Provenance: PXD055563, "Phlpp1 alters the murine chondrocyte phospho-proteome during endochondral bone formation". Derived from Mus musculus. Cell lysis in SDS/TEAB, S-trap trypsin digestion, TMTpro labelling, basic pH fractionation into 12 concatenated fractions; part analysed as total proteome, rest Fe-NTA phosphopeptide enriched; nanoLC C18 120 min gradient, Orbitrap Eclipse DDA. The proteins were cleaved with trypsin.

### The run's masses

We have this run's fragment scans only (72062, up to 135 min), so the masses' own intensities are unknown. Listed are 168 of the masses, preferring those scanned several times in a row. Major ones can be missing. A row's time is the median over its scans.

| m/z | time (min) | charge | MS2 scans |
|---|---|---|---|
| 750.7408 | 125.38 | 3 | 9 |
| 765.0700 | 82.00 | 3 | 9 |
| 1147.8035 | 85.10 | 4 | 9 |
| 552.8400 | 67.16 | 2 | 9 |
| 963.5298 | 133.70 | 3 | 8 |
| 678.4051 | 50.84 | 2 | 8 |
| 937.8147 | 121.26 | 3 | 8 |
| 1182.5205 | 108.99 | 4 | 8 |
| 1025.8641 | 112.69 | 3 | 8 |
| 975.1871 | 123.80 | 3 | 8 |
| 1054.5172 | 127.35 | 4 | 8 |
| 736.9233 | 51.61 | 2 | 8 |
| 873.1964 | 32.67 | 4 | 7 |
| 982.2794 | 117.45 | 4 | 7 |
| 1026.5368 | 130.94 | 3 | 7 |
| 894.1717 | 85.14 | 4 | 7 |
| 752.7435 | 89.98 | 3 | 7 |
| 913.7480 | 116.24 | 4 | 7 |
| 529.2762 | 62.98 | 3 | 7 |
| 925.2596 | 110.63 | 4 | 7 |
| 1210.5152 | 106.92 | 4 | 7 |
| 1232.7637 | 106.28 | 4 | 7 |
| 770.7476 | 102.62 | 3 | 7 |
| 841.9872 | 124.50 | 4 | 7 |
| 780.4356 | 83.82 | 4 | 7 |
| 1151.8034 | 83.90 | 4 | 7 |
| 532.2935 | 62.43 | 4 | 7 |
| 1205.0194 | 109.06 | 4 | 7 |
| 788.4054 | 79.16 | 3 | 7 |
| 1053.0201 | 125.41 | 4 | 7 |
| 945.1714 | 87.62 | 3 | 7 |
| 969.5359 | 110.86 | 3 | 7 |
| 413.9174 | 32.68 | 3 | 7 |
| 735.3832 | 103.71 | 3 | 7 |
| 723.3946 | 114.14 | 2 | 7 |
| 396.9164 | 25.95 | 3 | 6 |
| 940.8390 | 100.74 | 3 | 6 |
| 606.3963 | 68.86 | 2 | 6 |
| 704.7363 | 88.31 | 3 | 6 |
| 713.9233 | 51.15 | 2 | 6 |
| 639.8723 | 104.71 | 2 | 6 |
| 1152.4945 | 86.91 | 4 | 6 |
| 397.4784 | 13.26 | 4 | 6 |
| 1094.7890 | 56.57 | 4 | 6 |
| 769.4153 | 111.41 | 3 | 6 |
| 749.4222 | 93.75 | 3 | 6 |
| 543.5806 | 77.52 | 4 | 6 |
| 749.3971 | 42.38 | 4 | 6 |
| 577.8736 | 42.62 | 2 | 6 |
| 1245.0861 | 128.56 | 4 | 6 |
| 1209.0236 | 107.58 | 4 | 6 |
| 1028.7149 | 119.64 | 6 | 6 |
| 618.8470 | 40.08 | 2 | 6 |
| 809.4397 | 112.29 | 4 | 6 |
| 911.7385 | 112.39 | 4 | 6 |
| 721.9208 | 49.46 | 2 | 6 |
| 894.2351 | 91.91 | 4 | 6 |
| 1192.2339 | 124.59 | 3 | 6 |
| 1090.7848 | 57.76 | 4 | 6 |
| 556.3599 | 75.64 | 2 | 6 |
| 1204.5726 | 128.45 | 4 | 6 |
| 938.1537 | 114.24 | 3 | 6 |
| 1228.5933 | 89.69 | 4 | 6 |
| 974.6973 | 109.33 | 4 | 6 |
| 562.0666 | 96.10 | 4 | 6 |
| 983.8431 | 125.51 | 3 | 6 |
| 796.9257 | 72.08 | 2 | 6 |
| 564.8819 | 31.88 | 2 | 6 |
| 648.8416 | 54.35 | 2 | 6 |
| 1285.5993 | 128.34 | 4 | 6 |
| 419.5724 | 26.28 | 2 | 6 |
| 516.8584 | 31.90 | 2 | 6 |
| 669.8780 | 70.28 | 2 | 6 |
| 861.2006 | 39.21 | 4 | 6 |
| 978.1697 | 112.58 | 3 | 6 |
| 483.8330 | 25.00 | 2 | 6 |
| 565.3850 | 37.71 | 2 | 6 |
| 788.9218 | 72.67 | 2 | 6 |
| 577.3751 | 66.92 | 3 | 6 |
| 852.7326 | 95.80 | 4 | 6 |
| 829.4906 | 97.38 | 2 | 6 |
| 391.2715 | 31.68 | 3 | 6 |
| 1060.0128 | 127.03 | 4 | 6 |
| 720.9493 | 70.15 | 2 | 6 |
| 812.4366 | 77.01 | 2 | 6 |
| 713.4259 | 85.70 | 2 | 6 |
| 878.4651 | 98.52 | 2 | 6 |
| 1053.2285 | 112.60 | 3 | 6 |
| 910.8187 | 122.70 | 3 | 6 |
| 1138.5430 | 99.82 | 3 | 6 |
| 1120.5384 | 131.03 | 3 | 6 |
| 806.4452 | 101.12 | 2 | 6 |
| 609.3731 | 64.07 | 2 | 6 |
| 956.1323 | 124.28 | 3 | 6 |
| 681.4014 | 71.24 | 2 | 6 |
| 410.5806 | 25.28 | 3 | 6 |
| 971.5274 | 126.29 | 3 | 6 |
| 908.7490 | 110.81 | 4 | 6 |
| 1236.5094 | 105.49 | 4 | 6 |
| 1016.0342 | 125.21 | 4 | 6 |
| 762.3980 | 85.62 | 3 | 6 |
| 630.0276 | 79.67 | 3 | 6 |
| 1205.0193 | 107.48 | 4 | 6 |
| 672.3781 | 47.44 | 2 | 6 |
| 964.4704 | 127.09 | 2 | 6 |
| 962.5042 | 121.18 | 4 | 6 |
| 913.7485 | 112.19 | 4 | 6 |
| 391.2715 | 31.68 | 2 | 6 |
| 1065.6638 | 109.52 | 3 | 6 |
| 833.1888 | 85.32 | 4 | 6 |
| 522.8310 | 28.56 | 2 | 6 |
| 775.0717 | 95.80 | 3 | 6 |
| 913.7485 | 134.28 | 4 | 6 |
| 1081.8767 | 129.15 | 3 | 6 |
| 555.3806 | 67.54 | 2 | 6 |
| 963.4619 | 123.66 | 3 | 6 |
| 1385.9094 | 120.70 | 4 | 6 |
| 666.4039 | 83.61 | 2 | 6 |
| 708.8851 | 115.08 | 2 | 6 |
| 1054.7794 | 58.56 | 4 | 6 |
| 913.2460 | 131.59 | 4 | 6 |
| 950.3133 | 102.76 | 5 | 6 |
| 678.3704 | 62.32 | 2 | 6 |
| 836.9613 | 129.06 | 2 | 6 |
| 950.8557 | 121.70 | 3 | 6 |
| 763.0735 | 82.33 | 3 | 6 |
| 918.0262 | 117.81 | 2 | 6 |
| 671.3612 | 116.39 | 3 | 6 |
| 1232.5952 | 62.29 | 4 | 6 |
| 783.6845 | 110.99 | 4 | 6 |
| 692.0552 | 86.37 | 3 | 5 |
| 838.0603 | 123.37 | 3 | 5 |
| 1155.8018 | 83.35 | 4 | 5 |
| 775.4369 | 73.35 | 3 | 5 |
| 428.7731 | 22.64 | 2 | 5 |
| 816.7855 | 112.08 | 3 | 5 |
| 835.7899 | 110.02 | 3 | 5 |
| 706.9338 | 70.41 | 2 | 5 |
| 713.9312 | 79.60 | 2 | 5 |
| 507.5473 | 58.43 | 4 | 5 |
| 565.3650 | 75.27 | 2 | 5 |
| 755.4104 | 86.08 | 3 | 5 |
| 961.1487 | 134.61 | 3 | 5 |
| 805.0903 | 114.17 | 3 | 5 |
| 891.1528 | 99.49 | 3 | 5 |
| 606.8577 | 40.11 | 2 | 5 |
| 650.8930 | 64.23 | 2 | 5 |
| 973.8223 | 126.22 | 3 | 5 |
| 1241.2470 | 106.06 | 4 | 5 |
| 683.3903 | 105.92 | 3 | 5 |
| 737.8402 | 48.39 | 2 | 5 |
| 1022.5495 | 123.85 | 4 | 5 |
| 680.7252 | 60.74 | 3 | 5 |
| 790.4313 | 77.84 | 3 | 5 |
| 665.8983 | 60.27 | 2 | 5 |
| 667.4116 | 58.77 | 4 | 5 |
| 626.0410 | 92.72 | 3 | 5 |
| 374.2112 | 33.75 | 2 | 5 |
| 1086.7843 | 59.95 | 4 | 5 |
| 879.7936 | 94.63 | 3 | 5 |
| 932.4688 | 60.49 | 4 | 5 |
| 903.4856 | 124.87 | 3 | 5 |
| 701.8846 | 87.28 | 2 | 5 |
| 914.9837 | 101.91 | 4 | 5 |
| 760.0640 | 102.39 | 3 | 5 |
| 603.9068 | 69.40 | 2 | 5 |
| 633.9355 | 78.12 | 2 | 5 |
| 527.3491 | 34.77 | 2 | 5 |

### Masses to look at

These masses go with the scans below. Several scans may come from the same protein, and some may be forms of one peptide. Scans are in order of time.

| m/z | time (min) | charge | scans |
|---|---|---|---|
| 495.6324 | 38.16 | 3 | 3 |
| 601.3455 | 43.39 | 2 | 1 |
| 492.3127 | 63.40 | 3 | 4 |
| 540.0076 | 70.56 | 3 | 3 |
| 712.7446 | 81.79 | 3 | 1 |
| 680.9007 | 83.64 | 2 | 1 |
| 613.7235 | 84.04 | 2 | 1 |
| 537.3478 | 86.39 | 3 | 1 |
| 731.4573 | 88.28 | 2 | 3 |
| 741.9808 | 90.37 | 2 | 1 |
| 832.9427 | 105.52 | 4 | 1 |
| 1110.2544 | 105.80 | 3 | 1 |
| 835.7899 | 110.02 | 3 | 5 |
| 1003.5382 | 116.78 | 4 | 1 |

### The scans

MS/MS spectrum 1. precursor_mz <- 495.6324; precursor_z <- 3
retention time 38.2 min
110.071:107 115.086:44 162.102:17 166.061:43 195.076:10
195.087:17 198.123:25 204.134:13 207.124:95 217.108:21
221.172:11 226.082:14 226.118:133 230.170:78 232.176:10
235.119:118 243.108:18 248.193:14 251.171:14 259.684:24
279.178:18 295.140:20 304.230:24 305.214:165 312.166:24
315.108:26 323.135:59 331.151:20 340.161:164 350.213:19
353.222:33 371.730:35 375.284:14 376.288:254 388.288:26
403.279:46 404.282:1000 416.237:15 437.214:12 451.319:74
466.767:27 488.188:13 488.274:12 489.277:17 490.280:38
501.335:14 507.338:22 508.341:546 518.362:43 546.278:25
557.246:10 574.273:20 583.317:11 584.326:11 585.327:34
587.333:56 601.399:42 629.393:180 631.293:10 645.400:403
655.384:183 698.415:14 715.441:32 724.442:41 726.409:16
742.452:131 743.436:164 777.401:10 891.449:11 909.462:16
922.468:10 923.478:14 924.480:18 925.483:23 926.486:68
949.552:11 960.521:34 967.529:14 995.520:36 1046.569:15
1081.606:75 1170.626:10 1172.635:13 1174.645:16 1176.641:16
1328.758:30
Top hit: (tmtpro)-VPQNPHGK(tmtpro) (prob. 0.90)
From: Nucleolin (Ncl, P09405)
Peak labels: 451.319 = y1, 508.341 = y2, 645.400 = y3, 742.452 = y4, 371.730 = y4^2, 1081.606 = y7, 404.282 = b1, 501.335 = b2, 629.393 = b3, 743.436 = b4, 489.277 = b6^2, 724.442 = y4-18, 967.529 = y6-17, 726.409 = b4-17, 960.521 = b6-17, 376.288 = a1, 601.399 = a3, 715.441 = a4, 195.087 = internal HG, 198.123 = internal PQ-28, 207.124 = internal PH-28, 226.118 = internal PQ, 235.119 = internal PH, 243.108 = internal QN, 340.161 = internal PQN, 437.214 = internal PQNP, 574.273 = internal PQNPH, 631.293 = internal PQNPHG, 110.071 = imm(H), 305.214 = intact tag

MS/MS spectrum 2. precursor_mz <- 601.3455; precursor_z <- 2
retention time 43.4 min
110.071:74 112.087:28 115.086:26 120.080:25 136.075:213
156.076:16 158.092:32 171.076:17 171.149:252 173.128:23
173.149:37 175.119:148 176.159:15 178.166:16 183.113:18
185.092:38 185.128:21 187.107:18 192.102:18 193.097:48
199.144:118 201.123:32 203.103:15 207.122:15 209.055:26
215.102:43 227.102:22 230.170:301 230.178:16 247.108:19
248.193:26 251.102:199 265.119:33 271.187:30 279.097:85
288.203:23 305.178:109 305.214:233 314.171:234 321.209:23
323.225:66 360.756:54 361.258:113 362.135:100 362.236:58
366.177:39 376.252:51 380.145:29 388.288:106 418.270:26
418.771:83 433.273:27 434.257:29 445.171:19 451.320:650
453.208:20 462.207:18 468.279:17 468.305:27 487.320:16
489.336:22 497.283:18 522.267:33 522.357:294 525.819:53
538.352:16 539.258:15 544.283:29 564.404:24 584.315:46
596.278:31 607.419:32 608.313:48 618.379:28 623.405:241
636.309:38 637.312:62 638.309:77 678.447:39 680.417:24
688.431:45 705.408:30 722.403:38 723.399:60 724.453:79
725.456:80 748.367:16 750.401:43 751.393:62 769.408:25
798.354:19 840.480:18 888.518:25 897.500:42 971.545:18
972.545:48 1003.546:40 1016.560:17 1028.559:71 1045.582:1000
Top hit: not identified

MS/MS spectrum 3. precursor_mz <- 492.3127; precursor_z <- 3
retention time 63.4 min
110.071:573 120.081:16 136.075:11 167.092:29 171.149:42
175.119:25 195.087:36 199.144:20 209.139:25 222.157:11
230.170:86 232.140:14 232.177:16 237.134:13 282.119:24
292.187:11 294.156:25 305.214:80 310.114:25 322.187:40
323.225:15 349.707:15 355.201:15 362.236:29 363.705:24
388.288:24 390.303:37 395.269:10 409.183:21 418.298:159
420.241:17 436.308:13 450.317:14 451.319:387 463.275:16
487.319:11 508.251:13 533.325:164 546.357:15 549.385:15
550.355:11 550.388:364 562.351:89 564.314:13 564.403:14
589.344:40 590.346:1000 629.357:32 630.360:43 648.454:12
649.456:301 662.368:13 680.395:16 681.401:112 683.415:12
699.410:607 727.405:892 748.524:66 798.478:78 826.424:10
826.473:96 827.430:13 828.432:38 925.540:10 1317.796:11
Top hit: (tmtpro)-LN(deam)GHVVVK(tmtpro) (prob. 0.99)
From: Malectin (Mlec, Q6ZQI3)
Peak labels: 451.319 = y1, 550.388 = y2, 649.456 = y3, 748.524 = y4, 418.298 = b1, 533.325 = b2, 590.346 = b3, 727.405 = b4, 826.473 = b5, 925.540 = b6, 463.275 = b6^2, 355.201 = b4-18^2, 390.303 = a1, 562.351 = a3, 699.410 = a4, 798.478 = a5, 167.092 = internal GH-28, 171.149 = internal VV-28, 195.087 = internal GH, 199.144 = internal VV, 209.139 = internal HV-28, 237.134 = internal HV, 294.156 = internal GHV, 310.114 = internal N(deam)GH, 409.183 = internal N(deam)GHV, 110.071 = imm(H), 305.214 = intact tag

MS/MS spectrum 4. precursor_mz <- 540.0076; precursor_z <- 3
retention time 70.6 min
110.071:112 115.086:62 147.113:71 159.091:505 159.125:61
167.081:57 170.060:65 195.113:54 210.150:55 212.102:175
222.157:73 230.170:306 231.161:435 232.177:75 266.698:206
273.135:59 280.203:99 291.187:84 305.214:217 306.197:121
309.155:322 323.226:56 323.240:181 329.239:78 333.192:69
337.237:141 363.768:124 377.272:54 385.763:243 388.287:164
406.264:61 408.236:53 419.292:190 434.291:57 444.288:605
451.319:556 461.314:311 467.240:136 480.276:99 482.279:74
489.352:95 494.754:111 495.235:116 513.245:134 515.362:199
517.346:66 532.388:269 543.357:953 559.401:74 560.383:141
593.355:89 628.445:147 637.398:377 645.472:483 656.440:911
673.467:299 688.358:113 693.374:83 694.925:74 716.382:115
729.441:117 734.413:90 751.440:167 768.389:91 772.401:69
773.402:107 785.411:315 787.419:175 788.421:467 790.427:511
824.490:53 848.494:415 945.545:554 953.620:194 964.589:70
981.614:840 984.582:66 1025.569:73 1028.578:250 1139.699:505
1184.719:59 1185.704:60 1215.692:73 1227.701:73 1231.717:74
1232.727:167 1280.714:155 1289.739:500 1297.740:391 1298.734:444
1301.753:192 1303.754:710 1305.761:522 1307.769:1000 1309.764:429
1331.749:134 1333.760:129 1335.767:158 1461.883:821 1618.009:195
Top hit: (tmtpro)-RVLPPNWK(tmtpro) (prob. 0.99)
From: Small ribosomal subunit protein uS15 (Rps13, P62301)
Peak labels: 451.319 = y1, 637.398 = y2, 751.440 = y3, 848.494 = y4, 945.545 = y5, 461.314 = b1, 231.161 = b1^2, 560.383 = b2, 673.467 = b3, 337.237 = b3^2, 385.763 = b4^2, 434.291 = b5^2, 981.614 = b6, 734.413 = y3-17, 543.357 = b2-17, 656.440 = b3-17, 964.589 = b6-17, 532.388 = a2, 645.472 = a3, 953.620 = a6, 1618.009 = precursor, 309.155 = internal PPN, 495.235 = internal PPNW, 159.091 = imm(W), 305.214 = intact tag

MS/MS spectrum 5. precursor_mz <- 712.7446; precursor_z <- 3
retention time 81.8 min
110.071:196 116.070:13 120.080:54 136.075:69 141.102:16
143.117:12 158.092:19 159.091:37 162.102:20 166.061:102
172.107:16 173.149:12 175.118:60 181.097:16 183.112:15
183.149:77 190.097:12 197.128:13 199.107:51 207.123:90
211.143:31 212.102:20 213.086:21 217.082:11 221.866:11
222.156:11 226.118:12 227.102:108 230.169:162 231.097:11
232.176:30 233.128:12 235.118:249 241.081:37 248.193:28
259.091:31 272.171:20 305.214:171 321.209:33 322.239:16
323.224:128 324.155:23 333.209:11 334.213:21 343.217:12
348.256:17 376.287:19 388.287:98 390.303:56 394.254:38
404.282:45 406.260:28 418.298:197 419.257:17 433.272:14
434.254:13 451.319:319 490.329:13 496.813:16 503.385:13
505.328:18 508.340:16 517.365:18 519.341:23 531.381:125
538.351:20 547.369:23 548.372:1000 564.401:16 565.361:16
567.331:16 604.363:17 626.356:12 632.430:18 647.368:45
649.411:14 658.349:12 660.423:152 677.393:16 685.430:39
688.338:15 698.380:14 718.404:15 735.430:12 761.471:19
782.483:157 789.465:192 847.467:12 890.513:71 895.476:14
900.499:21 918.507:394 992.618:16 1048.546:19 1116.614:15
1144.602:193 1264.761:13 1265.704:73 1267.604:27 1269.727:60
Top hit: (tmtpro)-LLEEEPEPLPHPK(tmtpro) (prob. 0.99)
From: Centrosomal protein of 131 kDa (Cep131, Q62036)
Peak labels: 451.319 = y1, 548.372 = y2, 685.430 = y3, 343.217 = y3^2, 782.483 = y4, 992.618 = y6, 496.813 = y6^2, 418.298 = b1, 531.381 = b2, 660.423 = b3, 789.465 = b4, 918.507 = b5, 1144.602 = b7, 900.499 = b5-18, 390.303 = a1, 503.385 = a2, 632.430 = a3, 761.471 = a4, 890.513 = a5, 1116.614 = a7, 183.149 = internal PL-28, 199.107 = internal EP-28, 207.123 = internal PH-28, 211.143 = internal PL, 227.102 = internal EP, 231.097 = internal EE-28, 235.118 = internal PH, 241.081 = internal EE-18, 259.091 = internal EE, 324.155 = internal PEP, 110.071 = imm(H), 305.214 = intact tag

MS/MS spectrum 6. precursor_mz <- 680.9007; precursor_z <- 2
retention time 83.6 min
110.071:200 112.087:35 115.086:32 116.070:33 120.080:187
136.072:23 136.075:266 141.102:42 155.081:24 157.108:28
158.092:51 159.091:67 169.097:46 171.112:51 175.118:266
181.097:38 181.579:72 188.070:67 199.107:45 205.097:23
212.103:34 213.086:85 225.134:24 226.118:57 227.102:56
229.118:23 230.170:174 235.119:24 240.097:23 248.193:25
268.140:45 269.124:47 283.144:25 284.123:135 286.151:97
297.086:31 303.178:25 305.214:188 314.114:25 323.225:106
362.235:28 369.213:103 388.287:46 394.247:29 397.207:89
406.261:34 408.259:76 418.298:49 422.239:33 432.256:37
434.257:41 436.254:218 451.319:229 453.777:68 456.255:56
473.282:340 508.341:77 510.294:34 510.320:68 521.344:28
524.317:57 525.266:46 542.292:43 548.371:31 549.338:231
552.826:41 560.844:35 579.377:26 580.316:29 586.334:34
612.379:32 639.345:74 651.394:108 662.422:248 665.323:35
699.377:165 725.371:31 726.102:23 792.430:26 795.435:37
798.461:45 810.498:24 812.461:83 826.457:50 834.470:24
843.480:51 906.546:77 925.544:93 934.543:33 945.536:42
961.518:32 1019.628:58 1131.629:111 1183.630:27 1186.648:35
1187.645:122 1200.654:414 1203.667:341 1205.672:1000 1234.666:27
Top hit: (tmtpro)-MILPEGIQR (prob. 0.99)
From: Activating signal cointegrator 1 complex subunit 3 (Ascc3, E9PZJ8)
Peak labels: 175.118 = y1, 303.178 = y2, 473.282 = y4, 699.377 = y6, 812.461 = y7, 925.544 = y8, 436.254 = b1, 549.338 = b2, 662.422 = b3, 945.536 = b6, 157.108 = y1-18, 158.092 = y1-17, 286.151 = y2-17, 456.255 = y4-17, 795.435 = y7-17, 408.259 = a1, 521.344 = a2, 284.123 = internal PEG, 397.207 = internal LPEG, 525.266 = internal PEGIQ, 112.087 = imm(R-17), 305.214 = intact tag

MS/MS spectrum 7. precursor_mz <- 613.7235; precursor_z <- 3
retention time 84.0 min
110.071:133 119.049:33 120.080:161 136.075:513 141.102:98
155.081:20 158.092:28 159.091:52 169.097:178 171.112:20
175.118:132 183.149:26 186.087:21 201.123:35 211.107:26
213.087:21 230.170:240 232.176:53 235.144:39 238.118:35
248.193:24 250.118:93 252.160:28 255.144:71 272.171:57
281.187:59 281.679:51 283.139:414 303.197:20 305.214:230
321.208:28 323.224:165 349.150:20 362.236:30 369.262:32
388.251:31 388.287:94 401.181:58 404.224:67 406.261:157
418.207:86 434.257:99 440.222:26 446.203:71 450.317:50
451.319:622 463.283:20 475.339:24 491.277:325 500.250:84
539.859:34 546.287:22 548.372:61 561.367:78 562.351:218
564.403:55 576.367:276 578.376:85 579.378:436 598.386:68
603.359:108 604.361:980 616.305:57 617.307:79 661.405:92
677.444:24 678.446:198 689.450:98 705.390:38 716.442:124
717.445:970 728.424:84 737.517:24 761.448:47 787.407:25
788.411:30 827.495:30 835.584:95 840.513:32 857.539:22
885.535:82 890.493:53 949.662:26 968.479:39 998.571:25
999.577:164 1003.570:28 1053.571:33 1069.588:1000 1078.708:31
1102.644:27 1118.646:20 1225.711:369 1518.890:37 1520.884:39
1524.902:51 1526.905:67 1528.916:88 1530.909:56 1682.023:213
Top hit: (tmtpro)-K(tmtpro)VIEYFK(tmtpro) (prob. 0.90)
From: Mini-chromosome maintenance complex-binding protein (Mcmbp, Q8R3C0)
Peak labels: 451.319 = y1, 598.386 = y2, 761.448 = y3, 890.493 = y4, 1003.570 = y5, 1102.644 = y6, 737.517 = b1, 369.262 = b1^2, 949.662 = b3, 475.339 = b3^2, 1078.708 = b4, 539.859 = b4^2, 120.080 = imm(F), 136.075 = imm(Y), 305.214 = intact tag
Probable second peptide in the scan: (tmtpro)-EGIIPANYVQK(tmtpro) (3+), giving 491.277 = b2, 579.378 = y2, 604.361 = b3, 678.446 = y3, 717.445 = b4, 885.535 = b6, 999.577 = b7

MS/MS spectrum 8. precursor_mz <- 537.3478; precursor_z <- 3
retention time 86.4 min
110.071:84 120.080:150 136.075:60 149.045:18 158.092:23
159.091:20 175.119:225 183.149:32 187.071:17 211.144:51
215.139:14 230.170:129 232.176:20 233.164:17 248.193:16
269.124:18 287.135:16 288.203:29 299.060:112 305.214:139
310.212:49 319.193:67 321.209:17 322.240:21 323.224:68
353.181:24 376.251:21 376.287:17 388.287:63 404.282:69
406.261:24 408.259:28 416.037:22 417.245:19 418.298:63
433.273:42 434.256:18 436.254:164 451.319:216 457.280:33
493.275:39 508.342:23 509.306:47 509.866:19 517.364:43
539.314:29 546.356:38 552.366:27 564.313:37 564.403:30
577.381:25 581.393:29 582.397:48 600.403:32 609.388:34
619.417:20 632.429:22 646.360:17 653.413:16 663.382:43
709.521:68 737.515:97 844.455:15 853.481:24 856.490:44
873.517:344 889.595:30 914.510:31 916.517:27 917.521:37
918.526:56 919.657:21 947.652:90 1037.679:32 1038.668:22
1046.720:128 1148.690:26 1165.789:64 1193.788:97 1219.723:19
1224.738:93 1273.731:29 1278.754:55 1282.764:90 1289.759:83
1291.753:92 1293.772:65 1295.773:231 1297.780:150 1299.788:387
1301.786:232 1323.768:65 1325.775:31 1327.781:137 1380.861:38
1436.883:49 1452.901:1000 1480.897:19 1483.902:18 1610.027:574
Top hit: (tmtpro)-K(tmtpro)PLVFLER (prob. 0.99)
From: Coiled-coil domain-containing protein 97 (Ccdc97, Q9DBT3)
Peak labels: 175.119 = y1, 417.245 = y3, 564.313 = y4, 663.382 = y5, 873.517 = y7, 737.515 = b1, 947.652 = b3, 1046.720 = b4, 1193.788 = b5, 158.092 = y1-17, 287.135 = y2-17, 646.360 = y5-17, 856.490 = y7-17, 709.521 = a1, 919.657 = a3, 1165.789 = a5, 1610.027 = precursor, 120.080 = imm(F), 305.214 = intact tag

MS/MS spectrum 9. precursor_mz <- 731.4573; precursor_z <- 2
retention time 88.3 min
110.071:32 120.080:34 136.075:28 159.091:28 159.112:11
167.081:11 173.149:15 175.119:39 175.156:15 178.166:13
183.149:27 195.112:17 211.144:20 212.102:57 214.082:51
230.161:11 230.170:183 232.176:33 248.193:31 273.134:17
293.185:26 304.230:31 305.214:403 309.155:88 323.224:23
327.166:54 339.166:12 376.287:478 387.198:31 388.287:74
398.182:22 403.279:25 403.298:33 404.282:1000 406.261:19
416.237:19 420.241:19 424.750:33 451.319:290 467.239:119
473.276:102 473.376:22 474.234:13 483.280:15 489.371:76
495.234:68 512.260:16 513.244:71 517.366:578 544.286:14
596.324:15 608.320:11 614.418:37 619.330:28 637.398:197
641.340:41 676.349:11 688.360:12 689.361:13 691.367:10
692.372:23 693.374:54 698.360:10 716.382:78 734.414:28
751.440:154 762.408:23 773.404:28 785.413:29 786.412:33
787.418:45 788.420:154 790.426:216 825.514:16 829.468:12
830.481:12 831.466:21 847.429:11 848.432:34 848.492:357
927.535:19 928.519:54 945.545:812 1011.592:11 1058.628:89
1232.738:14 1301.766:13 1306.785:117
Against scan 4, this peptide measures about 156.10 Da lighter. Recurring here: that scan's y1, y2, y3, y4 and y5. Moved by the same mass: that scan's b2 to 404.282 (b1 here), b3 to 517.366 (b2 here), b6 to 825.514 (b5 here).
Top hit: (tmtpro)-VLPPNWK(tmtpro) (prob. 0.99)
From: Small ribosomal subunit protein uS15 (Rps13, P62301) (or a close relative)
Peak labels: 451.319 = y1, 637.398 = y2, 751.440 = y3, 848.492 = y4, 424.750 = y4^2, 945.545 = y5, 473.276 = y5^2, 1058.628 = y6, 404.282 = b1, 517.366 = b2, 614.418 = b3, 825.514 = b5, 1011.592 = b6, 734.414 = y3-17, 830.481 = y4-18, 831.466 = y4-17, 416.237 = y4-17^2, 928.519 = y5-17, 376.287 = a1, 489.371 = a2, 183.149 = internal LP-28, 195.112 = internal PP, 211.144 = internal LP, 212.102 = internal PN, 309.155 = internal PPN, 398.182 = internal PNW, 495.234 = internal PPNW, 159.091 = imm(W), 305.214 = intact tag

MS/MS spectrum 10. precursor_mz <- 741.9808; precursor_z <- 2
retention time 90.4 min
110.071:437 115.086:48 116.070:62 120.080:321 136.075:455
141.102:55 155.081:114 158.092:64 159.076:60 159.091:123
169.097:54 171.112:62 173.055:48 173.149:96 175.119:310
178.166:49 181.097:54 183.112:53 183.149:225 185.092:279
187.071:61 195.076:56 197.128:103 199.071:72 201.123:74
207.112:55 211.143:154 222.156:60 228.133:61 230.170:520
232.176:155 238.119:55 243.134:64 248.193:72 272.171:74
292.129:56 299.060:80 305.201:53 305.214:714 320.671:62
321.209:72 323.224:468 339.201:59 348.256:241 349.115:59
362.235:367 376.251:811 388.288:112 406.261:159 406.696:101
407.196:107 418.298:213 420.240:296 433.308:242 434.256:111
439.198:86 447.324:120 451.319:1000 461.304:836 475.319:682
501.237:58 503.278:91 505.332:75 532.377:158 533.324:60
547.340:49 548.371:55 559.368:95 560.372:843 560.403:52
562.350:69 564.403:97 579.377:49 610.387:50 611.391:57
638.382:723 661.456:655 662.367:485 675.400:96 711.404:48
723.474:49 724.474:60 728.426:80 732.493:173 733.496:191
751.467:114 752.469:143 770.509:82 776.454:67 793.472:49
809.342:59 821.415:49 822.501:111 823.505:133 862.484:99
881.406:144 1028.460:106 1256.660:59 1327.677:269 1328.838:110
Top hit: (tmtpro)-AVYIAPLK(tmtpro) (prob. 0.99)
From: Activating signal cointegrator 1 complex subunit 3 (Ascc3, E9PZJ8)
Peak labels: 451.319 = y1, 564.403 = y2, 661.456 = y3, 732.493 = y4, 376.251 = b1, 475.319 = b2, 638.382 = b3, 751.467 = b4, 822.501 = b5, 433.308 = y1-18, 348.256 = a1, 447.324 = a2, 610.387 = a3, 723.474 = a4, 136.075 = imm(Y), 305.214 = intact tag

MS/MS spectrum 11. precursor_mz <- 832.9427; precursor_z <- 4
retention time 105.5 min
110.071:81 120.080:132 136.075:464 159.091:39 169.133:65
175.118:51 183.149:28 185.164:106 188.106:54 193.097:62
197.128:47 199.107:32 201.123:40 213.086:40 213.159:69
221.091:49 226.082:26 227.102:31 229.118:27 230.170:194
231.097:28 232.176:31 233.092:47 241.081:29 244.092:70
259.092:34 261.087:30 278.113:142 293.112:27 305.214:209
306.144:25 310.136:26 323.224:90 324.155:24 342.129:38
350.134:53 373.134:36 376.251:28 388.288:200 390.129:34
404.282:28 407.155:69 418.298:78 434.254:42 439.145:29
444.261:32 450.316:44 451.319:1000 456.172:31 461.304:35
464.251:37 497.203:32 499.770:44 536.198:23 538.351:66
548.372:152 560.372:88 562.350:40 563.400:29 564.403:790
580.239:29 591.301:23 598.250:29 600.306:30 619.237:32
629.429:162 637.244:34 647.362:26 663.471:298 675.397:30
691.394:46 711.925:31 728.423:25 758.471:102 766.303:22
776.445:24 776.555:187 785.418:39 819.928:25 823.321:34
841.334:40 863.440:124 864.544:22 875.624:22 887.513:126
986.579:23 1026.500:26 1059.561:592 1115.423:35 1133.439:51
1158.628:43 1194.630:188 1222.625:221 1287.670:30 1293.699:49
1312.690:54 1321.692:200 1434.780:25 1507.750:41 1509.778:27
Top hit: YNEETFGYEVPVK(tmtpro)EEGDYVLVLK(tmtpro) (prob. 0.99)
From: Malectin (Mlec, Q6ZQI3)
Peak labels: 451.319 = y1, 564.403 = y2, 663.471 = y3, 776.555 = y4, 875.624 = y5, 278.113 = b2, 407.155 = b3, 536.198 = b4, 637.244 = b5, 841.334 = b7, 1133.439 = b9, 261.087 = b2-17, 390.129 = b3-17, 619.237 = b5-18, 766.303 = b6-18, 823.321 = b7-18, 1115.423 = b9-18, 306.144 = internal TFG, 350.134 = internal GYE, 373.134 = internal NEE, 497.203 = internal FGYE, 629.429 = internal PVK(tmtpro), 691.394 = internal K(tmtpro)EE, 758.471 = internal PVK(tmtpro)E, 887.513 = internal PVK(tmtpro)EE, 120.080 = imm(F), 136.075 = imm(Y), 305.214 = intact tag

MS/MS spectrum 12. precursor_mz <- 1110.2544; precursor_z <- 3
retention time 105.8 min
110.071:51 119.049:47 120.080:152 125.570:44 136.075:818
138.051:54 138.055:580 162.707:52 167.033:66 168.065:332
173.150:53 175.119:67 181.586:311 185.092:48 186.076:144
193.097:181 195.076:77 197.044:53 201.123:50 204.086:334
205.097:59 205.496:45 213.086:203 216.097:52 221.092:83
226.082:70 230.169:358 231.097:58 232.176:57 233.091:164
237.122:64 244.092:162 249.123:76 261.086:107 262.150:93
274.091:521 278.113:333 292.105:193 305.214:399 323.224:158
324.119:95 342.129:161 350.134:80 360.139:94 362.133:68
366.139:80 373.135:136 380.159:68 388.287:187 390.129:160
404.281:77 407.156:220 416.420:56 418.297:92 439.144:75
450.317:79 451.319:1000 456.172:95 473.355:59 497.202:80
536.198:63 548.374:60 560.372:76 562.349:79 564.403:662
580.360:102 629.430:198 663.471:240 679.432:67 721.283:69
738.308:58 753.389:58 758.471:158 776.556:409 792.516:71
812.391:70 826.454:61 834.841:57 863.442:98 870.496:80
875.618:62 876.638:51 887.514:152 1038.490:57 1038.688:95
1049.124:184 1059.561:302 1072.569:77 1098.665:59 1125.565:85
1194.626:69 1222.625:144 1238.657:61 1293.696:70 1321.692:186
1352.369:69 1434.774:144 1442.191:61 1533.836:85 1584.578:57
The same neutral mass as scan 11, at another charge and at about the same time. The peaks in common include that scan's b2, b3, b4, y1, y2, y3, y4 and y5.
Top hit: YNEETFGYEVPVK(tmtpro)EEGDYVLVLK(tmtpro) (prob. 0.99)
From: Malectin (Mlec, Q6ZQI3)
Peak labels: 451.319 = y1, 564.403 = y2, 663.471 = y3, 776.556 = y4, 875.618 = y5, 1038.688 = y6, 1049.124 = y13^2, 1098.665 = y14^2, 278.113 = b2, 407.156 = b3, 536.198 = b4, 261.086 = b2-17, 390.129 = b3-17, 342.129 = internal EET-18, 350.134 = internal GYE, 360.139 = internal EET, 373.135 = internal NEE, 497.202 = internal FGYE, 629.430 = internal PVK(tmtpro), 758.471 = internal PVK(tmtpro)E, 887.514 = internal PVK(tmtpro)EE, 120.080 = imm(F), 136.075 = imm(Y), 305.214 = intact tag

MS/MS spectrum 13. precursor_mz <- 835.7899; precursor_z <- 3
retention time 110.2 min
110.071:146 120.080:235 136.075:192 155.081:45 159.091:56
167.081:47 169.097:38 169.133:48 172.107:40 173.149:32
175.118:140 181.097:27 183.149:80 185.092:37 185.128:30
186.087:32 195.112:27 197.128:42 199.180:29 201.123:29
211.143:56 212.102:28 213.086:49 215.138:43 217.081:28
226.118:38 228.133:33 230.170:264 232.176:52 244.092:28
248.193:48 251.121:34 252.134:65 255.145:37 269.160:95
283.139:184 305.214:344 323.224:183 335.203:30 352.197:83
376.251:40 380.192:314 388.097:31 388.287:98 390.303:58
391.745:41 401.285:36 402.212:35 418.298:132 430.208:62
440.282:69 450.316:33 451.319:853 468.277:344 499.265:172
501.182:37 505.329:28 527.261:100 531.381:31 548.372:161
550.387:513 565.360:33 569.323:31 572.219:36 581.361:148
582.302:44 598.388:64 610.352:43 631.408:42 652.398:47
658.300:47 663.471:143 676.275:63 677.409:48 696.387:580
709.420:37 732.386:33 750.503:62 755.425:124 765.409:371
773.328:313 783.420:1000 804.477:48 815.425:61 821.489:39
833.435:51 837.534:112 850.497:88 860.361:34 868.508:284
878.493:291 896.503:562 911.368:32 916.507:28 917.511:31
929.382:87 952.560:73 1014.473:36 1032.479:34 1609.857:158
Top hit: (tmtpro)-YLDSIPPGQFMDSSLVK(tmtpro) (prob. 0.99)
From: Cyclin-dependent kinase 1 (Cdk1, P11440)
Peak labels: 451.319 = y1, 550.387 = y2, 663.471 = y3, 750.503 = y4, 837.534 = y5, 952.560 = y6, 1609.857 = y12, 468.277 = b1, 581.361 = b2, 696.387 = b3, 783.420 = b4, 896.503 = b5, 765.409 = b4-18, 878.493 = b5-18, 440.282 = a1, 755.425 = a4, 868.508 = a5, 155.081 = internal PG, 183.149 = internal IP-28, 186.087 = internal GQ, 195.112 = internal PP, 201.123 = internal SI, 211.143 = internal IP, 252.134 = internal PPG, 283.139 = internal PGQ, 380.192 = internal PPGQ, 430.208 = internal PGQF, 527.261 = internal PPGQF, 658.300 = internal PPGQFM, 676.275 = internal PGQFMD, 120.080 = imm(F), 136.075 = imm(Y), 305.214 = intact tag

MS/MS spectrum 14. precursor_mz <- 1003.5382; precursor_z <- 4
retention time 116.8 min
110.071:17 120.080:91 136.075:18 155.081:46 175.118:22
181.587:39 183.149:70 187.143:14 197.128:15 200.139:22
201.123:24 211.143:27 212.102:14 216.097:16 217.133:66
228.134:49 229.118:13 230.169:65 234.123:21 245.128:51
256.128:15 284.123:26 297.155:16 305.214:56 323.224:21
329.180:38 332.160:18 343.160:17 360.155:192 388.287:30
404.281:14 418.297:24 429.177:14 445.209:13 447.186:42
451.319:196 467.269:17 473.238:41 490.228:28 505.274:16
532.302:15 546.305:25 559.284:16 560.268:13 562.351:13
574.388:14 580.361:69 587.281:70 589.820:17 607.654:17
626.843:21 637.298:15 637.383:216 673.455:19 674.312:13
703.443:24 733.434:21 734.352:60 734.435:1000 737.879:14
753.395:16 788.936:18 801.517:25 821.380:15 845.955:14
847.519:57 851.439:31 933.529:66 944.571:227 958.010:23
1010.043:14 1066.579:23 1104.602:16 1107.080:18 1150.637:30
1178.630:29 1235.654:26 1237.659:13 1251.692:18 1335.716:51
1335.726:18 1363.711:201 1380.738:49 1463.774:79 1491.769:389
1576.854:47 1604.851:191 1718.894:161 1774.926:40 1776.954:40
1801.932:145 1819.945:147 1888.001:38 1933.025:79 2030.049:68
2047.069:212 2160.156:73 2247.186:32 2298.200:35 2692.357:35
Top hit: (tmtpro)-RLETEASSGQQLNTLNLSSPFDLNFPLPGEK(tmtpro) (prob. 0.99)
From: Mini-chromosome maintenance complex-binding protein (Mcmbp, Q8R3C0)
Peak labels: 451.319 = y1, 580.361 = y2, 637.383 = y3, 734.435 = y4, 847.519 = y5, 944.571 = y6, 703.443 = b3, 933.529 = b5, 467.269 = b5^2, 546.305 = b7^2, 1178.630 = b8, 589.820 = b8^2, 1235.654 = b9, 1363.711 = b10, 1491.769 = b11, 1604.851 = b12, 1718.894 = b13, 1819.945 = b14, 1933.025 = b15, 2047.069 = b16, 2160.156 = b17, 2247.186 = b18, 562.351 = y2-18, 737.879 = b11-17^2, 851.439 = b13-17^2, 1801.932 = b14-18, 958.010 = b15-18^2, 2030.049 = b16-17, 1150.637 = a8, 1335.716 = a10, 1463.774 = a11, 1576.854 = a12, 155.081 = internal PG, 183.149 = internal PL-28, 200.139 = internal LN-28, 201.123 = internal LS, 211.143 = internal PL, 216.097 = internal NT, 217.133 = internal PF-28, 228.134 = internal LN, 229.118 = internal DL, 245.128 = internal PF, 284.123 = internal PGE, 329.180 = internal LNT, 332.160 = internal SPF, 343.160 = internal DLN, 360.155 = internal PFD, 447.186 = internal SPFD, 473.238 = internal PFDL, 490.228 = internal FDLN, 587.281 = internal PFDLN, 734.352 = internal PFDLNF, 120.080 = imm(F), 305.214 = intact tag

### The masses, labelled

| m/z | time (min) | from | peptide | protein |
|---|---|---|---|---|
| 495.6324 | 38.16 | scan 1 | (tmtpro)-VPQNPHGK(tmtpro) | Ncl |
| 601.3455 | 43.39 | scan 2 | no label | - |
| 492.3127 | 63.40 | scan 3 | (tmtpro)-LN(deam)GHVVVK(tmtpro) | Mlec |
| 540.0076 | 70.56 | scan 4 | (tmtpro)-RVLPPNWK(tmtpro) | Rps13 |
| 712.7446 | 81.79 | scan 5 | (tmtpro)-LLEEEPEPLPHPK(tmtpro) | Cep131 |
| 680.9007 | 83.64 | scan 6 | (tmtpro)-MILPEGIQR | Ascc3 |
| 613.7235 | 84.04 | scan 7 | (tmtpro)-K(tmtpro)VIEYFK(tmtpro) | Mcmbp |
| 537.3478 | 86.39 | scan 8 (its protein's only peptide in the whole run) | (tmtpro)-K(tmtpro)PLVFLER | Ccdc97 (rests on one peptide) |
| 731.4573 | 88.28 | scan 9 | (tmtpro)-VLPPNWK(tmtpro) | Rps13 (or a close relative) |
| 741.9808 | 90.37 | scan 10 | (tmtpro)-AVYIAPLK(tmtpro) | Ascc3 |
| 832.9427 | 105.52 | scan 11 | YNEETFGYEVPVK(tmtpro)EEGDYVLVLK(tmtpro) | Mlec |
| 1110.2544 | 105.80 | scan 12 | YNEETFGYEVPVK(tmtpro)EEGDYVLVLK(tmtpro) | Mlec |
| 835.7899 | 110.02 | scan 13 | (tmtpro)-YLDSIPPGQFMDSSLVK(tmtpro) | Cdk1 |
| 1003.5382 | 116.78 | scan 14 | (tmtpro)-RLETEASSGQQLNTLNLSSPFDLNFPLPGEK(tmtpro) | Mcmbp |

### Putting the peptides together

- Scans 3, 11 and 12: 2 peptides of Malectin (Mlec, Q6ZQI3). These scans cover residues 103-125 and 143-150 of its 291 residues.
- Scans 4 and 9: 2 peptides of Small ribosomal subunit protein uS15 (Rps13, P62301). These scans cover residues 133-140 of its 151 residues. 1 of the peptides could also come from a close relative.
- Scans 6 and 10: 2 peptides of Activating signal cointegrator 1 complex subunit 3 (Ascc3, E9PZJ8). These scans cover residues 425-433 and 1376-1383 of its 2198 residues.
- Scans 7 and 14: 2 peptides of Mini-chromosome maintenance complex-binding protein (Mcmbp, Q8R3C0). These scans cover residues 31-37 and 205-235 of its 642 residues.